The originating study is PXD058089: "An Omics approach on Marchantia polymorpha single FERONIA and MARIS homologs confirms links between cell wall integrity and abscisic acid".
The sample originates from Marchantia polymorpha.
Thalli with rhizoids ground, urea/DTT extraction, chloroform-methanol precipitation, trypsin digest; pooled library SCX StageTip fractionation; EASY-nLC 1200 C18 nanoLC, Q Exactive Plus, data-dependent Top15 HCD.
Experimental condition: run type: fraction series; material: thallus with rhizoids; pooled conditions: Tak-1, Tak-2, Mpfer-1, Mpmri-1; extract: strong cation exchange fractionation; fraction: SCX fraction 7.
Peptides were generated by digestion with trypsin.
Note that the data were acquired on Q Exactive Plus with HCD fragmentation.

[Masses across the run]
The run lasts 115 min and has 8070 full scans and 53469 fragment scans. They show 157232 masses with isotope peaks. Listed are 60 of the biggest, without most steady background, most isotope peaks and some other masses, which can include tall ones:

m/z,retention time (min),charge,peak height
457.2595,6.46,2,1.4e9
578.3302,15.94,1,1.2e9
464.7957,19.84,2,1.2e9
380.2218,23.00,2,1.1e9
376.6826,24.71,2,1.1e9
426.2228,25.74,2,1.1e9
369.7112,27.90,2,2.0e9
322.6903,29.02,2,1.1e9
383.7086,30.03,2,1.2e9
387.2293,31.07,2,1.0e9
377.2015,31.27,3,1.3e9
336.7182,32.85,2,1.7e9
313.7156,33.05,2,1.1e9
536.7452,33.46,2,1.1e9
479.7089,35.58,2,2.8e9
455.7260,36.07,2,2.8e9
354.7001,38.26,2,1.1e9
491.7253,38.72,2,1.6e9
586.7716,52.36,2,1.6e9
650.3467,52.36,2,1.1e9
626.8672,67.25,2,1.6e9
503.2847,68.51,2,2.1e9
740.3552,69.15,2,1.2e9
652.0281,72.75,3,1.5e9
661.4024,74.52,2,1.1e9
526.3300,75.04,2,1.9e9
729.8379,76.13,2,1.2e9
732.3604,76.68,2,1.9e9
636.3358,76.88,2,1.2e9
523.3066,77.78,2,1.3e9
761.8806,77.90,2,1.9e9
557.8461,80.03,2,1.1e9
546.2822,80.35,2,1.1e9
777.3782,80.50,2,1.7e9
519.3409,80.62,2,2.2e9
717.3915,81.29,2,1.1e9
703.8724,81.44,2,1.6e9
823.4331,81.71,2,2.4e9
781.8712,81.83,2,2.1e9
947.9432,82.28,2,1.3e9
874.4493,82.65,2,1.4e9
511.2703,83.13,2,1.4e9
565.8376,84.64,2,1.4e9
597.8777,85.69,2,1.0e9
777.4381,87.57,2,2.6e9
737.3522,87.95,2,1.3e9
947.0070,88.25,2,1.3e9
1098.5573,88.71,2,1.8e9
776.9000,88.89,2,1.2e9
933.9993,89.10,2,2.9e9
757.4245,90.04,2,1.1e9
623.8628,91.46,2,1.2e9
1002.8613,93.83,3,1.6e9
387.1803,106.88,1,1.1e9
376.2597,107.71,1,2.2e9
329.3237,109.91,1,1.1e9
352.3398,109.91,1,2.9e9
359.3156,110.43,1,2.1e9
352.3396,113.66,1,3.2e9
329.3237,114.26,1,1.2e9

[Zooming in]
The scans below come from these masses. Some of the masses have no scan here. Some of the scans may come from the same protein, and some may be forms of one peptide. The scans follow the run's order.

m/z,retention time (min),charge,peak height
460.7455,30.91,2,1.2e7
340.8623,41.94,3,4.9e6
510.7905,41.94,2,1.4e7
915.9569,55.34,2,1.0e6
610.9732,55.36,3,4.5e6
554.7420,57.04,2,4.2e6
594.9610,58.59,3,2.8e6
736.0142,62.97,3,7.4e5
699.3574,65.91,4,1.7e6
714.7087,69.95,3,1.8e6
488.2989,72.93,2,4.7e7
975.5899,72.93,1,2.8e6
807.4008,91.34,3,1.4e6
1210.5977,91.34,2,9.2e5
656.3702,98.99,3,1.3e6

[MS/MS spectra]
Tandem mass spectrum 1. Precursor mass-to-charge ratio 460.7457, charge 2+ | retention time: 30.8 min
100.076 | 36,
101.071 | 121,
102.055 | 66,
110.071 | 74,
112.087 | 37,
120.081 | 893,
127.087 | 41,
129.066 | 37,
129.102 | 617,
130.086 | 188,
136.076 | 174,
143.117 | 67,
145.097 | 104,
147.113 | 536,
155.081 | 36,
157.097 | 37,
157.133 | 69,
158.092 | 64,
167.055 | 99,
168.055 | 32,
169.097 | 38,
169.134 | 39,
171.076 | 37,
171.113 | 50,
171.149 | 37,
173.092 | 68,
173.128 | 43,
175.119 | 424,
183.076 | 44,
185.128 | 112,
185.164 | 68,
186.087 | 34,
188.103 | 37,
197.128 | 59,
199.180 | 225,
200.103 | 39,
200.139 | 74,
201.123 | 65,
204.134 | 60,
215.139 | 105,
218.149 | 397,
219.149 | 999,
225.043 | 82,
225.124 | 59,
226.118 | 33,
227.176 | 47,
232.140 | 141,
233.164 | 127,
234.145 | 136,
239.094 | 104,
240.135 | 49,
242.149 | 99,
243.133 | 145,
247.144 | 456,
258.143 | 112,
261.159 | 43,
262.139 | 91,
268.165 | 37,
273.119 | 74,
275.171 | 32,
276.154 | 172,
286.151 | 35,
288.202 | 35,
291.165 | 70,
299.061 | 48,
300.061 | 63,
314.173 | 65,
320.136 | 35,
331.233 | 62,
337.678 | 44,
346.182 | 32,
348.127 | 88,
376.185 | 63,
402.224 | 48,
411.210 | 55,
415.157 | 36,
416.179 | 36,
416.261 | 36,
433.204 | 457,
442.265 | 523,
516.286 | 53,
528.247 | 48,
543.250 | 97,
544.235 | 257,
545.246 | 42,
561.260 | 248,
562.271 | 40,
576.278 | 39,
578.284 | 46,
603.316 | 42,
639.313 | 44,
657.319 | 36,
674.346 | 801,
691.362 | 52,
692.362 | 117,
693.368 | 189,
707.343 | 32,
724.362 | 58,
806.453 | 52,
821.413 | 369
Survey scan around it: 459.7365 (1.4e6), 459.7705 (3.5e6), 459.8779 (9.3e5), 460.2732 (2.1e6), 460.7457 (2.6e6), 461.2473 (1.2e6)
Peak annotations: 101.07 [immonium Q] | 120.08 [immonium F] | 129.10 [y1-H2O] | 130.09 [y1-NH3] | 147.11 [y1] | 158.09 [int QG-CO] | 186.09 [int QG] | 219.15 [a2] | 233.16 [int FL-CO] | 242.15 [int LQ] | 247.14 [b2] | 261.16 [int FL] | 262.14 [y2] | 337.68 [y6²⁺] | 376.19 [y3] | 411.21 [y7²⁺] | 415.16 [int QGND] | 416.18 [y4-NH3] | 433.20 [y4] | 543.25 [y5-H2O] | 544.24 [y5-NH3] | 561.26 [y5] | 657.32 [y6-NH3] | 674.35 [y6] | 821.41 [y7]
First choice: VFLQGNDK, secure, 99%
From: CRAL-TRIO domain-containing protein (AXG93_3309s1280, A0A176W5Q4)

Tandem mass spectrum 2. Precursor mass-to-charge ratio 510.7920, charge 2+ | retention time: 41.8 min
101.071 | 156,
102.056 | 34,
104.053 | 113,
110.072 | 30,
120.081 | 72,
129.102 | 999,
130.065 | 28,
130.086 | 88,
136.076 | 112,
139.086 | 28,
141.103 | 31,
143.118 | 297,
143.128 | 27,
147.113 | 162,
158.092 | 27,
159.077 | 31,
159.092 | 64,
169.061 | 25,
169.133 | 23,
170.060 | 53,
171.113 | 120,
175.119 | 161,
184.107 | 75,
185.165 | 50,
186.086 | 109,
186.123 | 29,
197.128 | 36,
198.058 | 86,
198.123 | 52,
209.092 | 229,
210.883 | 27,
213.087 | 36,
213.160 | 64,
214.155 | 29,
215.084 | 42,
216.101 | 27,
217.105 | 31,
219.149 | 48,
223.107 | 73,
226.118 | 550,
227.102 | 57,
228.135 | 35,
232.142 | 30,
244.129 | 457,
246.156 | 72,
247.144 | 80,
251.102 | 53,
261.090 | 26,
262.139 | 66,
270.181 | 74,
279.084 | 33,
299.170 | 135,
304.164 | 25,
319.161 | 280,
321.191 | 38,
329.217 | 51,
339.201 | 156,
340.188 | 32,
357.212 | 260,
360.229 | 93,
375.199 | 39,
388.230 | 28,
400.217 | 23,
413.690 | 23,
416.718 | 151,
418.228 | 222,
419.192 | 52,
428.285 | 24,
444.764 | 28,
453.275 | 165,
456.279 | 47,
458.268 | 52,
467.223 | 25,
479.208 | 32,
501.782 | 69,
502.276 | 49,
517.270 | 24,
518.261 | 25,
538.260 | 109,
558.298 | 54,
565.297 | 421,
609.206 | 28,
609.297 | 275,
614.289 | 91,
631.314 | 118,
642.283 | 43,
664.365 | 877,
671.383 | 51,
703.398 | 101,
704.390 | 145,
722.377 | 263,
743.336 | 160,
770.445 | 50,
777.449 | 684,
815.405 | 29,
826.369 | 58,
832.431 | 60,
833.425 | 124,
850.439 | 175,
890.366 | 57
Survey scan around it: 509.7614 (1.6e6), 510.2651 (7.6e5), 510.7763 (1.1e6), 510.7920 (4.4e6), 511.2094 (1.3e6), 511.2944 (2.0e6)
Peak annotations: 120.08 [immonium F] | 129.10 [y1-H2O] | 130.09 [y1-NH3] | 147.11 [y1] | 185.17 [int IV-CO] | 213.16 [int IV] | 219.15 [int VF-CO] | 226.12 [b2-H2O] | 227.10 [b2-NH3] | 244.13 [b2] | 247.14 [int VF] | 262.14 [y2] | 304.16 [int FVG] | 319.16 [y3] | 329.22 [a3] | 339.20 [b3-H2O] | 340.19 [b3-NH3] | 357.21 [b3] | 360.23 [int IVF] | 400.22 [y4-H2O] | 418.23 [y4] | 419.19 [int FVGD] | 428.29 [a4] | 444.76 [y8-NH3²⁺] | 453.28 [y8²⁺] | 456.28 [b4] | 501.78 [precursor-H2O²⁺] | 502.28 [precursor-NH3²⁺] | 565.30 [y5] | 664.37 [y6] | 777.45 [y7]
First choice: DKIVFVGDK, secure, 99%
From: CRAL-TRIO domain-containing protein (AXG93_3309s1280, A0A176W5Q4)
Likely interfering peptide: MM(+15.99)EFYER (2+, m/z 511.21): 175.12 [y1] | 279.08 [b2] | 467.22 [y3] | 614.29 [y4] | 743.34 [y5] | 890.37 [y6]

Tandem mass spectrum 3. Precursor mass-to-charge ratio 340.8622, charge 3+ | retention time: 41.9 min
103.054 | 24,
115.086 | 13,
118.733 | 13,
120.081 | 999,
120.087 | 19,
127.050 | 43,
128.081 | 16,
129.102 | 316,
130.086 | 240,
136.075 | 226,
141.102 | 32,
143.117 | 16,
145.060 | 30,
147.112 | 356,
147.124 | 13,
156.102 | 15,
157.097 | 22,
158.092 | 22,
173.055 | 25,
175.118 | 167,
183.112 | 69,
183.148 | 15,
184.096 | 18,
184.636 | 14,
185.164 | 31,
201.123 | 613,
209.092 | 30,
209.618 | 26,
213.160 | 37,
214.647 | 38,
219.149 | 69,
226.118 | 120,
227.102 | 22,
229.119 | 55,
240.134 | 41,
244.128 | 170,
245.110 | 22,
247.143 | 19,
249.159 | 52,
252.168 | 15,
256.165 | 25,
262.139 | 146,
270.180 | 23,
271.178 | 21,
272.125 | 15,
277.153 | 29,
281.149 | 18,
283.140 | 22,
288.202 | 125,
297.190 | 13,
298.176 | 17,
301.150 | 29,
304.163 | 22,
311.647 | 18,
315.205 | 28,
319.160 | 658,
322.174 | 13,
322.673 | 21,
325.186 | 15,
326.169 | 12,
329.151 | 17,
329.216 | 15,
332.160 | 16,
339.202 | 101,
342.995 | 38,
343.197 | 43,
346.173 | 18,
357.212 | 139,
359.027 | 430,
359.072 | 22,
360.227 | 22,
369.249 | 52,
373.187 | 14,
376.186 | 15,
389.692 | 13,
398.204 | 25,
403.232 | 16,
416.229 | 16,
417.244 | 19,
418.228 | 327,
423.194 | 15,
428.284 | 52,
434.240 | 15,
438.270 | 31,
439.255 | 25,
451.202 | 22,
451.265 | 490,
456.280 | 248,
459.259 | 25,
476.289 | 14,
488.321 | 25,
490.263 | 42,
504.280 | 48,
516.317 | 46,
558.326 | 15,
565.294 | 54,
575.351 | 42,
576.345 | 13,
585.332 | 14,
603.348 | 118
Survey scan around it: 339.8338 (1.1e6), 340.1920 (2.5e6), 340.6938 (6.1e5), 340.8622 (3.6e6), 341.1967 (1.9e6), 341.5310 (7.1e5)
Same neutral mass as scan 2, at another charge and at about the same time. The peaks in common include scan 2's b2, b3, b4, y1, y2, y3, y4 and y5.
Peak annotations: 120.08 [immonium F] | 129.10 [y1-H2O] | 130.09 [y1-NH3] | 145.06 [int GD-CO] | 147.11 [y1] | 157.10 [int VG] | 173.06 [int GD] | 185.16 [int IV-CO] | 209.62 [y4²⁺] | 213.16 [int IV] | 219.15 [int VF-CO] | 226.12 [b2-H2O] | 227.10 [b2-NH3] | 244.13 [b2] | 245.11 [y2-NH3] | 247.14 [int VF] | 262.14 [y2] | 272.13 [int VGD] | 301.15 [y3-H2O] | 304.16 [int FVG] | 319.16 [y3] | 329.22 [a3] | 339.20 [b3-H2O] | 343.20 [b6-NH3²⁺] | 357.21 [b3] | 360.23 [int IVF] | 403.23 [int VFVG] | 418.23 [y4] | 428.28 [a4] | 438.27 [b4-H2O] | 439.26 [b4-NH3] | 456.28 [b4] | 488.32 [int KIVF] | 565.29 [y5] | 575.35 [a5] | 585.33 [b5-H2O] | 603.35 [b5]
First choice: DKIVFVGDK, secure, 99%
From: CRAL-TRIO domain-containing protein (AXG93_3309s1280, A0A176W5Q4)

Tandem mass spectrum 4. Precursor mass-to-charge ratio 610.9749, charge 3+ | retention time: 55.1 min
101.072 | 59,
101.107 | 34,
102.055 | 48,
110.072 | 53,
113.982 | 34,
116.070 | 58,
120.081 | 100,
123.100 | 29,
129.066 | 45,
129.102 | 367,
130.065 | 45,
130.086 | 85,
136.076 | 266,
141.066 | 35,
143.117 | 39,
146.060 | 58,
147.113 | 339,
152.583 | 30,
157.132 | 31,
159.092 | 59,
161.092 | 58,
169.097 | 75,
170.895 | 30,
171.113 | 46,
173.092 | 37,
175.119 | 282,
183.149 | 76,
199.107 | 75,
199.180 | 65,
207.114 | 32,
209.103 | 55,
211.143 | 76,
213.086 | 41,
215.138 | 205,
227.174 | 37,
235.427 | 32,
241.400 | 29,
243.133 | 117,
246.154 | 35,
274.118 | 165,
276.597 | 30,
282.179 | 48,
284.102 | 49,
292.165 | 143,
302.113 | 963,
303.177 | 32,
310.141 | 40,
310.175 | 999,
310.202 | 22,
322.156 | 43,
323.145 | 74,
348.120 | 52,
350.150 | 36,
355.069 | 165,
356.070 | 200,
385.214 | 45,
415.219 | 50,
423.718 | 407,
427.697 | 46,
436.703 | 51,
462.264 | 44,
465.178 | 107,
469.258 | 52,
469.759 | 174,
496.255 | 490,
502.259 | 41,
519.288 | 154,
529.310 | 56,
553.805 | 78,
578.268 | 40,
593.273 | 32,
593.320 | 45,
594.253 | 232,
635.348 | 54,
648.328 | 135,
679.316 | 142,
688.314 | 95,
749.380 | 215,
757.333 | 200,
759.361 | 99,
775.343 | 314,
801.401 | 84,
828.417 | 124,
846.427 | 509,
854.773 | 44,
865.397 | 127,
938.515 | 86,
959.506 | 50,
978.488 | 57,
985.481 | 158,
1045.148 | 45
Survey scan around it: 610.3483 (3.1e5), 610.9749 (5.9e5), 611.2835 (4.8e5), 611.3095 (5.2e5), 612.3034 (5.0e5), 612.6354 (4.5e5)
Peak annotations: 101.11 [a1] | 102.06 [immonium E] | 175.12 [y1] | 423.72 [y8²⁺] | 427.70 [b8-H2O²⁺] | 436.70 [b8²⁺] | 462.26 [y4] | 502.26 [y5-NH3] | 519.29 [y5] | 648.33 [y6] | 688.31 [b6] | 749.38 [y7] | 757.33 [b7-H2O] | 775.34 [b7] | 828.42 [y8-H2O] | 846.43 [y8] | 959.51 [y9] | 985.48 [b9]
First choice: KLDSEDSPLPTEGSSLR, secure, 99%
From: Uncharacterized protein (AXG93_3671s1010, A0A176WJ51)
Likely interfering peptide: EIIWTM(+15.99)QGAR (2+, m/z 610.81): 243.13 [b2] | 246.15 [y2] | 303.18 [y3] | 578.27 [y5] | 679.32 [y6] | 865.40 [y7]

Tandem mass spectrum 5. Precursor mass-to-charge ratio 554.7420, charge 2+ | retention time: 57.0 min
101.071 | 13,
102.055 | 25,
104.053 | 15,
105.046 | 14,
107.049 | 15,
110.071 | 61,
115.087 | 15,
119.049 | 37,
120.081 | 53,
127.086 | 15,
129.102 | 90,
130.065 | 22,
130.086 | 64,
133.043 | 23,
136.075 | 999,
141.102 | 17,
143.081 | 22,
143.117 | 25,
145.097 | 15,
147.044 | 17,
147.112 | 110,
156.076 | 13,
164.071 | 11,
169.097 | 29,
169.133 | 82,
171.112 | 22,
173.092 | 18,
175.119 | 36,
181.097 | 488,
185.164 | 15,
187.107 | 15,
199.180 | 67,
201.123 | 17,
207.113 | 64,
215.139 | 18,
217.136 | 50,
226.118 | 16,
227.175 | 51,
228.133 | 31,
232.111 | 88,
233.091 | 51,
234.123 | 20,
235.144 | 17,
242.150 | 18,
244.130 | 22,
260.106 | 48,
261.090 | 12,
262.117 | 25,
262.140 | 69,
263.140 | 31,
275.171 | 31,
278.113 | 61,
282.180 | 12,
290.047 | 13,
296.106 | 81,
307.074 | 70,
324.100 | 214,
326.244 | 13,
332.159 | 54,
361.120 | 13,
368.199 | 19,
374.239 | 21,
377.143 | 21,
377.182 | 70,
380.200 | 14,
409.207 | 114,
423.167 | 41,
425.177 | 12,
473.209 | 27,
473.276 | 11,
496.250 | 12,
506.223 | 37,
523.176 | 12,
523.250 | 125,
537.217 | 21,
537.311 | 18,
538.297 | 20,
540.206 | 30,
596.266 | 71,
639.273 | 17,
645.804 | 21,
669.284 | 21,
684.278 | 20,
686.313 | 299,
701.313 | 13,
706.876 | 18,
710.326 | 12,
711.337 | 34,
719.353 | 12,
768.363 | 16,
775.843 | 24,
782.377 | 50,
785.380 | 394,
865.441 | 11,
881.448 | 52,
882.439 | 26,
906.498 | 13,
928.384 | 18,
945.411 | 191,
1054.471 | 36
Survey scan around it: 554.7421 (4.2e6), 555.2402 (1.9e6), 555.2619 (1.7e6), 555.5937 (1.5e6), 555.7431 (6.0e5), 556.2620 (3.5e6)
Peak annotations: 120.08 [immonium F] | 129.10 [y1-H2O] | 130.09 [y1-NH3] | 133.04 [immonium C(cam)] | 136.08 [immonium Y] | 147.11 [y1] | 232.11 [int C(+57.02)V-CO] | 234.12 [int NF-CO] | 235.14 [int VY-CO] | 244.13 [y2-H2O] | 260.11 [int C(+57.02)V] | 262.12 [int NF] | 262.14 [y2] | 263.14 [int VY] | 278.11 [int YN] | 296.11 [a2] | 324.10 [b2] | 377.14 [int NFD] | 377.18 [int VYN] | 409.21 [y3] | 423.17 [b3] | 473.21 [y7²⁺] | 506.22 [y4-NH3] | 523.25 [y4] | 540.21 [int YNFD] | 669.28 [y5-NH3] | 686.31 [y5] | 785.38 [y6] | 928.38 [y7-NH3] | 945.41 [y7]
First choice: YC(+57.02)VYNFDK, secure, 99%
From: CRAL-TRIO domain-containing protein (AXG93_3309s1280, A0A176W5Q4)
Likely interfering peptide: LMEVHGDYSEEVGAK (3+, m/z 555.26): 275.17 [y3] | 374.24 [y4] | 719.35 [y7] | 1054.47 [y10]

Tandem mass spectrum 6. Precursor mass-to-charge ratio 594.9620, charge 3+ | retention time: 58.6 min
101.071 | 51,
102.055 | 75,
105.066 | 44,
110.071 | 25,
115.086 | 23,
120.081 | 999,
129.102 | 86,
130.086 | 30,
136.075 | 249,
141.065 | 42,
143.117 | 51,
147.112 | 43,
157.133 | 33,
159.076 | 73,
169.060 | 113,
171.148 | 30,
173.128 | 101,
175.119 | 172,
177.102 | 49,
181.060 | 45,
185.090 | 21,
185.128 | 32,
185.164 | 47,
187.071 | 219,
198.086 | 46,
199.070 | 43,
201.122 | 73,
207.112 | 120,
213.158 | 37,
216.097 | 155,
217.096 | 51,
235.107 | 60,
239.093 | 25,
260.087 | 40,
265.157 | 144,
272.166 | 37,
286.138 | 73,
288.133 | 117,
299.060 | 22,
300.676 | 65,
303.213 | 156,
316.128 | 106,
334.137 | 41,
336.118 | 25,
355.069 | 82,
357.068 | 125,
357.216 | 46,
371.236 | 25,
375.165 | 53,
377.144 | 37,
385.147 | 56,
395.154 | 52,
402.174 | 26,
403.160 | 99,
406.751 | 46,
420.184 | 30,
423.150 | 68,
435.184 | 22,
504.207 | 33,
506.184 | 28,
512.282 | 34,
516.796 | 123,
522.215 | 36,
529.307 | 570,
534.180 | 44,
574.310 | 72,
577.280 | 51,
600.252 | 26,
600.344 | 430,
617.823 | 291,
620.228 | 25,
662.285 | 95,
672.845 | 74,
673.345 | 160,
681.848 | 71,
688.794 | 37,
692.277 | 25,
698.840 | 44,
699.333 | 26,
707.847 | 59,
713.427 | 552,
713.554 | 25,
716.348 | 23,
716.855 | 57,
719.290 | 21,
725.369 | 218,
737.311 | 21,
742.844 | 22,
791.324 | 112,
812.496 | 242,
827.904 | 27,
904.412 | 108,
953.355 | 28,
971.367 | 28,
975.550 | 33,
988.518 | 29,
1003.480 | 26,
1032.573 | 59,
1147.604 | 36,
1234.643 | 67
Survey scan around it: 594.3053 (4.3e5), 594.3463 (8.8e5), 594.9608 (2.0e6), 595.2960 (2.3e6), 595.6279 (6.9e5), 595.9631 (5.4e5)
Peak annotations: 101.07 [immonium Q] | 102.06 [a1] | 120.08 [immonium F] | 136.08 [immonium Y] | 157.13 [int LA-CO] | 159.08 [a2] | 169.06 [b2-H2O] | 175.12 [y1] | 185.13 [int LA] | 185.16 [int VL-CO] | 187.07 [b2] | 198.09 [int SQ-H2O] | 207.11 [int FS-CO] | 213.16 [int VL] | 216.10 [int SQ] | 217.10 [int FS-H2O] | 235.11 [int FS] | 260.09 [int SDG] | 265.16 [y4²⁺] | 300.68 [y5²⁺] | 303.21 [y2] | 316.13 [b3-H2O] | 334.14 [b3] | 336.12 [int DGY] | 357.22 [y6²⁺] | 403.16 [b4-H2O] | 406.75 [y7²⁺] | 420.18 [int GFSQ] | 423.15 [int SDGY] | 435.18 [int DGYV] | 512.28 [y4-NH3] | 516.80 [y9²⁺] | 529.31 [y4] | 574.31 [y10²⁺] | 600.34 [y5] | 617.82 [y11²⁺] | 672.85 [y12-H2O²⁺] | 673.35 [y12-NH3²⁺] | 681.85 [y12²⁺] | 713.43 [y6] | 716.86 [y13-NH3²⁺] | 725.37 [y13²⁺] | 812.50 [y7] | 953.36 [b9-H2O] | 971.37 [b9] | 975.55 [y8] | 1032.57 [y9] | 1147.60 [y10] | 1234.64 [y11]
First choice: EGFSQSDGYVLAPEKR, secure, 99%
From: Uncharacterized protein (AXG93_3671s1010, A0A176WJ51)

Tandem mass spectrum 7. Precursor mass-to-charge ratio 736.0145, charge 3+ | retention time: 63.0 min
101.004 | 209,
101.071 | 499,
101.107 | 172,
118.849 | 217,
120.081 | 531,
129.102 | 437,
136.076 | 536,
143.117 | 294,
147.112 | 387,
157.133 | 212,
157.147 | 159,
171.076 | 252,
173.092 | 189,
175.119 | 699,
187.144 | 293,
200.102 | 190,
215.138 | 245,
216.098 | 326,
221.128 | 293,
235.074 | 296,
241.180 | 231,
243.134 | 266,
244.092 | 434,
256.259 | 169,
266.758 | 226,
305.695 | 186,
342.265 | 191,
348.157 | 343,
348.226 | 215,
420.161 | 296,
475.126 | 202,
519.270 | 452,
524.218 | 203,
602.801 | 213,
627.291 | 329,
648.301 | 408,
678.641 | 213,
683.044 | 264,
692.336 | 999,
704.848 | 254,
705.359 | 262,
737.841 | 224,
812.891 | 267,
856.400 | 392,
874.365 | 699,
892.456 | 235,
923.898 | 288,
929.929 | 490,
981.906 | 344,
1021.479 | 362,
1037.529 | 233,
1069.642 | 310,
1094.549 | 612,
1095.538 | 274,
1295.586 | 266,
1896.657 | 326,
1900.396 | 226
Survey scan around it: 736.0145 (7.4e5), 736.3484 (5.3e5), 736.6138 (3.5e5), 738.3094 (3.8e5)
Peak annotations: 101.07 [immonium Q] | 101.11 [immonium K] | 120.08 [immonium F] | 129.10 [y1-H2O] | 147.11 [y1] | 171.08 [b2-CH4SO] | 235.07 [b2] | 348.16 [b3] | 648.30 [y13²⁺] | 704.85 [y14²⁺] | 812.89 [y16²⁺] | 856.40 [y17²⁺] | 892.46 [y8] | 929.93 [y18²⁺] | 1021.48 [y20-NH3²⁺] | 1094.55 [y10] | 1295.59 [y13]
First choice: M(+15.99)SLFSSEIGGSSDSDKQLSSK, probable, 90%
From: Uncharacterized protein (AXG93_3671s1010, A0A176WJ51)

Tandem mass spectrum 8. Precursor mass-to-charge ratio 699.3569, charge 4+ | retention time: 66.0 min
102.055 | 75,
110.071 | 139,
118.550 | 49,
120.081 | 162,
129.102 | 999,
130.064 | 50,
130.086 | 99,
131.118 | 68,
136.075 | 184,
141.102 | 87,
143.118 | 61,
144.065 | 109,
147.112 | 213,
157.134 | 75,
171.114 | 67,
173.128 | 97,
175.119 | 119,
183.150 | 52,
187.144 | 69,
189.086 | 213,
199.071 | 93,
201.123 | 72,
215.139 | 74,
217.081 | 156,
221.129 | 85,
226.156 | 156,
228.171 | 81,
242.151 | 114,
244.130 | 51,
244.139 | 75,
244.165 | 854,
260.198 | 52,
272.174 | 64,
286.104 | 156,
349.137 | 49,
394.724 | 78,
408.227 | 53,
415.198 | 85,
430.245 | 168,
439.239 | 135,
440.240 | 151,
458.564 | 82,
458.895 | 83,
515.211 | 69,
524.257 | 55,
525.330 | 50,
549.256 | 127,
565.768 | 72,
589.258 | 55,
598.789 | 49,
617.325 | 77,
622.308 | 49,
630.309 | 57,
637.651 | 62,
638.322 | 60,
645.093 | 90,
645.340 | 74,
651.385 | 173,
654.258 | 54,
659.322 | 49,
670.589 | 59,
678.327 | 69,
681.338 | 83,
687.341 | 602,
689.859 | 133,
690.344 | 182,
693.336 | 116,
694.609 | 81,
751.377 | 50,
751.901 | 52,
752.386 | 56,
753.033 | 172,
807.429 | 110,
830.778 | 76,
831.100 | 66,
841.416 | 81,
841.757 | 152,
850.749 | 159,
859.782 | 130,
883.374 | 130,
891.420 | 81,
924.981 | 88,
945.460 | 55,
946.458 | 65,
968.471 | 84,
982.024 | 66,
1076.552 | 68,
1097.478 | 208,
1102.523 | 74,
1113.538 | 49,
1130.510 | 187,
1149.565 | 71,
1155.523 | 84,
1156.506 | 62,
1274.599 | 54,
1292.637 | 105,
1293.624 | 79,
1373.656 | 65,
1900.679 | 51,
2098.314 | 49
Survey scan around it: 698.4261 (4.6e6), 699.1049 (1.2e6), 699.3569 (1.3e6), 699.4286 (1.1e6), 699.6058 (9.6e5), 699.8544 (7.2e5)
Peak annotations: 110.07 [immonium H] | 120.08 [immonium F] | 129.10 [y1-H2O] | 130.09 [y1-NH3] | 147.11 [y1] | 189.09 [a2] | 199.07 [b2-H2O] | 217.08 [b2] | 226.16 [y2-H2O] | 244.17 [y2] | 286.10 [b3-H2O] | 394.72 [y8²⁺] | 430.25 [y9²⁺] | 458.56 [y15³⁺] | 458.90 [y15³⁺+i] | 515.21 [int PGSTGD] | 630.31 [y14-NH3²⁺] | 651.39 [y7] | 678.33 [y15-H2O²⁺] | 687.34 [y15²⁺] | 694.61 [precursor-H2O⁴⁺] | 751.38 [y16²⁺] | 753.03 [b23³⁺] | 830.78 [y25³⁺] | 850.75 [b26³⁺] | 859.78 [y26³⁺] | 924.98 [y19²⁺] | 945.46 [b9] | 946.46 [b9+i] | 1292.64 [b12] | 1373.66 [y15]
First choice: DTSADVDKITFVKPGSTGDAHGGPPVPK as its M+1 isotope, probable, 90%
From: RRM domain-containing protein (AXG93_406s1690, A0A176VD18)

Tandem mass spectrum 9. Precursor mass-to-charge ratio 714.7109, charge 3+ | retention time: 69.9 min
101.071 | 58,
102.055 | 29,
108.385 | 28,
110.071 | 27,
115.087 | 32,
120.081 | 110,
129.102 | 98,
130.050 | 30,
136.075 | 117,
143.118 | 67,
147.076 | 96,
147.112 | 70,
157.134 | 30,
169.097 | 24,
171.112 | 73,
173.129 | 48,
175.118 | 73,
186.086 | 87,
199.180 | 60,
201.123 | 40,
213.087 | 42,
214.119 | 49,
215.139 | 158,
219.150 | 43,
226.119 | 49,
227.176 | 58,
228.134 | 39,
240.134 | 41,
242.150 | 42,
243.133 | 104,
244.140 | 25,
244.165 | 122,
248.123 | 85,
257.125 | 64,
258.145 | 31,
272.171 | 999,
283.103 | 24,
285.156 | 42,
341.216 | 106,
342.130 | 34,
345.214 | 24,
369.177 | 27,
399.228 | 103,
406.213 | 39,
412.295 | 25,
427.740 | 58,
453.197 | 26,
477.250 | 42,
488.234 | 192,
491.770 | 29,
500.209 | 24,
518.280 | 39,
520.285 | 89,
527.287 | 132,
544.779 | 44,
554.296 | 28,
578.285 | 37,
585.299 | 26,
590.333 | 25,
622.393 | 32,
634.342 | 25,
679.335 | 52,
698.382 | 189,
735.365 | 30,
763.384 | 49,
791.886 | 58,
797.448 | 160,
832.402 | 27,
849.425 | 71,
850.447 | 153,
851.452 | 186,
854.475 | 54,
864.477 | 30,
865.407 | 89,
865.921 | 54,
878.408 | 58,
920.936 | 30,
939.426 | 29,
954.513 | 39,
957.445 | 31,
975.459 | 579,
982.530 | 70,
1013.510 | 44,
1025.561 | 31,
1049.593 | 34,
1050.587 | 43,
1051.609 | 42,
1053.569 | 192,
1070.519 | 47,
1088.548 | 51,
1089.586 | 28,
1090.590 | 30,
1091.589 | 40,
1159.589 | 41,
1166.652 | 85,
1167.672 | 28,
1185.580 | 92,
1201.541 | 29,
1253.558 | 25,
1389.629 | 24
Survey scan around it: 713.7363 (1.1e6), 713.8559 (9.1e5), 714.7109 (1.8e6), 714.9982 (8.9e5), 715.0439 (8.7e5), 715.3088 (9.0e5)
Peak annotations: 101.07 [immonium Q] | 102.06 [immonium E] | 129.10 [y1-H2O] | 147.11 [y1] | 244.17 [y2] | 257.13 [int GQA] | 285.16 [int VGQ] | 342.13 [int PDE] | 345.21 [y3] | 399.23 [b7²⁺] | 427.74 [b8²⁺] | 488.23 [y9²⁺] | 491.77 [b9²⁺] | 518.28 [b10-H2O²⁺] | 527.29 [b10²⁺] | 544.78 [y10²⁺] | 585.30 [b5] | 634.34 [y6] | 698.38 [b6] | 763.38 [y7] | 797.45 [b7] | 854.48 [b8] | 878.41 [y8] | 957.45 [y9-H2O] | 975.46 [y9] | 982.53 [b9] | 1053.57 [b10] | 1088.55 [y10] | 1159.59 [y11] | 1166.65 [b11]
First choice: AREDLLVGQALPDESTTTPK as its M+1 isotope, secure, 99%
From: RRM domain-containing protein (AXG93_406s1690, A0A176VD18)

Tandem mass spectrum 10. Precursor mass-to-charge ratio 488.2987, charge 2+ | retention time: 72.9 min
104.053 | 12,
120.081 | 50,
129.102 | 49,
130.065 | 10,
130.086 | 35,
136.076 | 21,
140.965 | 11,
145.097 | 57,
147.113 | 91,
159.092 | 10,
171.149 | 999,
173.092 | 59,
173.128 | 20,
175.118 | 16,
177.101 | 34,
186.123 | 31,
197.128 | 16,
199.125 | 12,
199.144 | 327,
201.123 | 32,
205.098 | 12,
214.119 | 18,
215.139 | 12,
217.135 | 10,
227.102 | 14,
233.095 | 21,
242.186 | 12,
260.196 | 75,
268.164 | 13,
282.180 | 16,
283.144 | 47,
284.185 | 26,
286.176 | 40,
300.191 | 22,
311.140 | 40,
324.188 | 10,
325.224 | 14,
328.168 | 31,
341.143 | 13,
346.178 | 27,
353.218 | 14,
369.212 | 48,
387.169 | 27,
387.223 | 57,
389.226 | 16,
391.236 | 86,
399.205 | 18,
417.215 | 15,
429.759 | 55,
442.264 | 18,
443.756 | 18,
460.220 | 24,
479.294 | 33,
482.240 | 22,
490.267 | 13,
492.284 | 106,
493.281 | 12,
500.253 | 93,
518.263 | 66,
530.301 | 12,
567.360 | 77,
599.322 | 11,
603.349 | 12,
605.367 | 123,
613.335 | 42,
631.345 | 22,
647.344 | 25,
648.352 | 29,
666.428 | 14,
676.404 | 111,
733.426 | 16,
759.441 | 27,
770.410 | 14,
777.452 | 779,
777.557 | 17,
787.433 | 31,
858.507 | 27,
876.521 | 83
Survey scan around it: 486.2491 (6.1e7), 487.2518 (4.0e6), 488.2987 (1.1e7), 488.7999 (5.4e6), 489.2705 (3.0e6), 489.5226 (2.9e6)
Peak annotations: 104.05 [immonium M] | 129.10 [y1-H2O] | 130.09 [y1-NH3] | 145.10 [int TA-CO] | 147.11 [y1] | 171.15 [a2] | 173.09 [int TA] | 173.13 [int VT-CO] | 197.13 [int LT-H2O] | 199.14 [b2] | 201.12 [int VT] | 205.10 [int TM-CO] | 215.14 [int LT] | 233.10 [int TM] | 242.19 [y2-H2O] | 260.20 [y2] | 268.16 [int TAL-H2O] | 282.18 [b3-H2O] | 286.18 [int TAL] | 300.19 [b3] | 328.17 [int LTM-H2O] | 346.18 [int LTM] | 353.22 [b4-H2O] | 387.22 [int TALT] | 389.23 [y7²⁺] | 391.24 [y3] | 417.22 [int ALTM] | 429.76 [y8-H2O²⁺] | 479.29 [precursor-H2O²⁺] | 492.28 [y4] | 605.37 [y5] | 676.40 [y6] | 759.44 [y7-H2O] | 777.45 [y7] | 858.51 [y8-H2O] | 876.52 [y8]
First choice: VVTALTMLK, secure, 99%
From: Proteasome subunit beta (AXG93_4773s1480, A0A176WJY4)

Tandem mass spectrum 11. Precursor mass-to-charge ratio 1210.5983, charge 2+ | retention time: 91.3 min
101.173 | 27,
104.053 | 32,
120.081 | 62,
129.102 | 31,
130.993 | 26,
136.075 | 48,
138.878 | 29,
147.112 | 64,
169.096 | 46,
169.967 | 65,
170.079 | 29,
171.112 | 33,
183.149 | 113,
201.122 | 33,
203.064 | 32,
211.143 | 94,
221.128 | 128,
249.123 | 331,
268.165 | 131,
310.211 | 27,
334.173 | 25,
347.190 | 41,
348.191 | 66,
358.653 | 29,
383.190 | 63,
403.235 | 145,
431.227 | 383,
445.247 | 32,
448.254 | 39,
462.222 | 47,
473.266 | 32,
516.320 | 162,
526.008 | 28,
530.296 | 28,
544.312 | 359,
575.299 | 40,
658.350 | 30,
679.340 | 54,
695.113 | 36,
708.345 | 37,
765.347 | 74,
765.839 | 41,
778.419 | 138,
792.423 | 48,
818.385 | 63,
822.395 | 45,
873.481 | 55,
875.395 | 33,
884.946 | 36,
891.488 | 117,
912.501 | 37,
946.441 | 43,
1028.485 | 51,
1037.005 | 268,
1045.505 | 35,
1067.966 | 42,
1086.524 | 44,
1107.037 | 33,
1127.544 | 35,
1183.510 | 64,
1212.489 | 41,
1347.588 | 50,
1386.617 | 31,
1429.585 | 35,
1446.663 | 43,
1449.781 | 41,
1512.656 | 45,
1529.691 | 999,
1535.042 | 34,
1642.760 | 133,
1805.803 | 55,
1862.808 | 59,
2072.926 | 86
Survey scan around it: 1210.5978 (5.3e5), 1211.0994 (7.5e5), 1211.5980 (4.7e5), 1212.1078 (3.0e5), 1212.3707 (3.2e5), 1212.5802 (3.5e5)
Peak annotations: 120.08 [immonium F] | 129.10 [y1-H2O] | 136.08 [immonium Y] | 147.11 [y1] | 171.11 [int LG] | 183.15 [int PL-CO] | 211.14 [int PL] | 221.13 [a2] | 249.12 [b2] | 268.17 [int PLG] | 310.21 [int VPL] | 334.17 [int LGY] | 347.19 [y3] | 348.19 [b3] | 431.23 [int PLGY] | 445.25 [b4] | 462.22 [y4] | 544.31 [int PLGYI] | 575.30 [y5] | 765.35 [y13²⁺] | 778.42 [b7] | 818.39 [y7] | 873.48 [b8-H2O] | 891.49 [b8] | 946.44 [y8] | 1028.49 [y9-NH3] | 1037.01 [y18²⁺] | 1045.51 [y9] | 1086.52 [y19²⁺] | 1512.66 [y13-NH3] | 1529.69 [y13] | 1642.76 [y14] | 1805.80 [y15]
First choice: TFVPLGYIPEEEVQNELDAEK, secure, 99%
From: CRAL-TRIO domain-containing protein (AXG93_3309s1280, A0A176W5Q4)

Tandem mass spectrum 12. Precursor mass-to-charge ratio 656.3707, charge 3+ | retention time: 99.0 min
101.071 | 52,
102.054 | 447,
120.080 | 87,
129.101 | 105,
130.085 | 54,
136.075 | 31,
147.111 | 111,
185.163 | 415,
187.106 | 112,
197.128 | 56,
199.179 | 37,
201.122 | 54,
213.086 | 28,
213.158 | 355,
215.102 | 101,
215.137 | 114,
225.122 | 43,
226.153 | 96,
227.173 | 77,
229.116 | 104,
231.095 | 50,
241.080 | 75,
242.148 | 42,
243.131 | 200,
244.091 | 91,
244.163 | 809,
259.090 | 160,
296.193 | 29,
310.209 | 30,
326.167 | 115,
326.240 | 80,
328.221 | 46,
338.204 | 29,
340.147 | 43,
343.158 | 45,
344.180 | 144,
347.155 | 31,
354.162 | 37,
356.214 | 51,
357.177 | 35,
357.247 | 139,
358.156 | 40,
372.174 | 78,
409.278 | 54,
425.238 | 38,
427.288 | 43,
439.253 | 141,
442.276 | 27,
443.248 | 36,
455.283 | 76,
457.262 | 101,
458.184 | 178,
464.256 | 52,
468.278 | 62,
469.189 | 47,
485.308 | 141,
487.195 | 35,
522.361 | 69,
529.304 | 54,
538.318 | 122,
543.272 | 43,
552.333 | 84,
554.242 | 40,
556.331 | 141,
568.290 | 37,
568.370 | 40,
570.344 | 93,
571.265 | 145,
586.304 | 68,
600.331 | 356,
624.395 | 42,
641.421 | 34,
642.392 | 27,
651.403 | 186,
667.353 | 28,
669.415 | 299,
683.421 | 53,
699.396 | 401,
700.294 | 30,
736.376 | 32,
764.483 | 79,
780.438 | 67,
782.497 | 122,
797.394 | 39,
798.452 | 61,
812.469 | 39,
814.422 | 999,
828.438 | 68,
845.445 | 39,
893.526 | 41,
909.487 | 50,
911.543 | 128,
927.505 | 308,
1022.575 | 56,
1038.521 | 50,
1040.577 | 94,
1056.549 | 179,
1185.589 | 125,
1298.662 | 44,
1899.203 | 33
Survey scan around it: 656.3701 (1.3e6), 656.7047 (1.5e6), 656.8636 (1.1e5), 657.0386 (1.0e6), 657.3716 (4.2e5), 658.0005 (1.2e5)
Peak annotations: 101.07 [immonium Q] | 102.05 [immonium E] | 129.10 [y1-H2O] | 130.09 [y1-NH3] | 147.11 [y1] | 185.16 [a2] | 187.11 [int DV-CO] | 197.13 [int TL-H2O] | 199.18 [int LL-CO] | 201.12 [int ID-CO] | 213.09 [int ET-H2O] | 213.16 [b2] | 215.10 [int DV] | 215.14 [int TL] | 225.12 [int LE-H2O] | 226.15 [y2-H2O] | 227.17 [int LL] | 229.12 [int ID] | 231.10 [int ET] | 241.08 [int EE-H2O] | 242.15 [int QL] | 243.13 [int LE] | 244.09 [int DQ] | 244.16 [y2] | 259.09 [int EE] | 310.21 [int TLL-H2O] | 326.17 [int LET-H2O] | 326.24 [b3] | 328.22 [int TLL] | 338.20 [int LLE-H2O] | 340.15 [int EID-H2O] | 343.16 [int VDQ] | 344.18 [int LET] | 354.16 [int LEE-H2O] | 356.21 [int LLE] | 357.25 [y3] | 358.16 [int EID] | 372.17 [int LEE] | 427.29 [a4] | 455.28 [b4] | 457.26 [int LLET] | 458.18 [int DVDQ] | 464.26 [y8²⁺] | 468.28 [y4-NH3] | 485.31 [y4] | 487.20 [int EEID] | 538.32 [b5-H2O] | 556.33 [b5] | 600.33 [y5] | 641.42 [a6] | 651.40 [b6-H2O] | 669.42 [b6] | 699.40 [y6] | 764.48 [b7-H2O] | 782.50 [b7] | 797.39 [y7-NH3] | 814.42 [y7] | 893.53 [b8-H2O] | 909.49 [y8-H2O] | 911.54 [b8] | 927.51 [y8] | 1022.58 [b9-H2O] | 1040.58 [b9] | 1056.55 [y9] | 1185.59 [y10] | 1298.66 [y11]
First choice: VLLETLLEEIDVDQLPK, secure, 99%
From: CRAL-TRIO domain-containing protein (AXG93_3309s1280, A0A176W5Q4)

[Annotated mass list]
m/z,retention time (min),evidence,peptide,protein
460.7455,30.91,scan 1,VFLQGNDK,CRAL-TRIO domain-containing protein (A0A176W5Q4)
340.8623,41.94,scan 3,DKIVFVGDK,CRAL-TRIO domain-containing protein (A0A176W5Q4)
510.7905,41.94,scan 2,DKIVFVGDK,CRAL-TRIO domain-containing protein (A0A176W5Q4)
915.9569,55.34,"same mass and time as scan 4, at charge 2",KLDSEDSPLPTEGSSLR,Uncharacterized protein (A0A176WJ51)
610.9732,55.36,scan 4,KLDSEDSPLPTEGSSLR,Uncharacterized protein (A0A176WJ51)
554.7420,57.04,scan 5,YC(+57.02)VYNFDK,CRAL-TRIO domain-containing protein (A0A176W5Q4)
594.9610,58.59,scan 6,EGFSQSDGYVLAPEKR,Uncharacterized protein (A0A176WJ51)
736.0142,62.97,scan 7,M(+15.99)SLFSSEIGGSSDSDKQLSSK,Uncharacterized protein (A0A176WJ51)
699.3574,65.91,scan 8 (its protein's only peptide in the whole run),DTSADVDKITFVKPGSTGDAHGGPPVPK as its M+1 isotope,RRM domain-containing protein (A0A176VD18) (rests on one peptide)
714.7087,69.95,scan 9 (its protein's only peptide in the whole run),AREDLLVGQALPDESTTTPK as its M+1 isotope,RRM domain-containing protein (A0A176VD18) (rests on one peptide)
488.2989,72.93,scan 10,VVTALTMLK,Proteasome subunit beta (A0A176WJY4)
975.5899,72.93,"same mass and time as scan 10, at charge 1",VVTALTMLK,Proteasome subunit beta (A0A176WJY4)
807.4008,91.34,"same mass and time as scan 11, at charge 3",TFVPLGYIPEEEVQNELDAEK,CRAL-TRIO domain-containing protein (A0A176W5Q4)
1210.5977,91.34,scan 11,TFVPLGYIPEEEVQNELDAEK,CRAL-TRIO domain-containing protein (A0A176W5Q4)
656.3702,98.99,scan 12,VLLETLLEEIDVDQLPK,CRAL-TRIO domain-containing protein (A0A176W5Q4)

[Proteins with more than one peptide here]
- Scans 1, 2, 3, 5, 11 and 12: 5 peptides of CRAL-TRIO domain-containing protein (AXG93_3309s1280, A0A176W5Q4). These scans cover residues 95-123, 149-156 and 231-256 of its 286 residues.
- Scans 4, 6 and 7: 3 peptides of Uncharacterized protein (AXG93_3671s1010, A0A176WJ51). These scans cover residues 1053-1069, 1108-1123 and 1285-1305 of its 1333 residues.
- Scans 8 and 9: 2 peptides of RRM domain-containing protein (AXG93_406s1690, A0A176VD18). These scans cover residues 204-223 and 938-965 of its 2134 residues.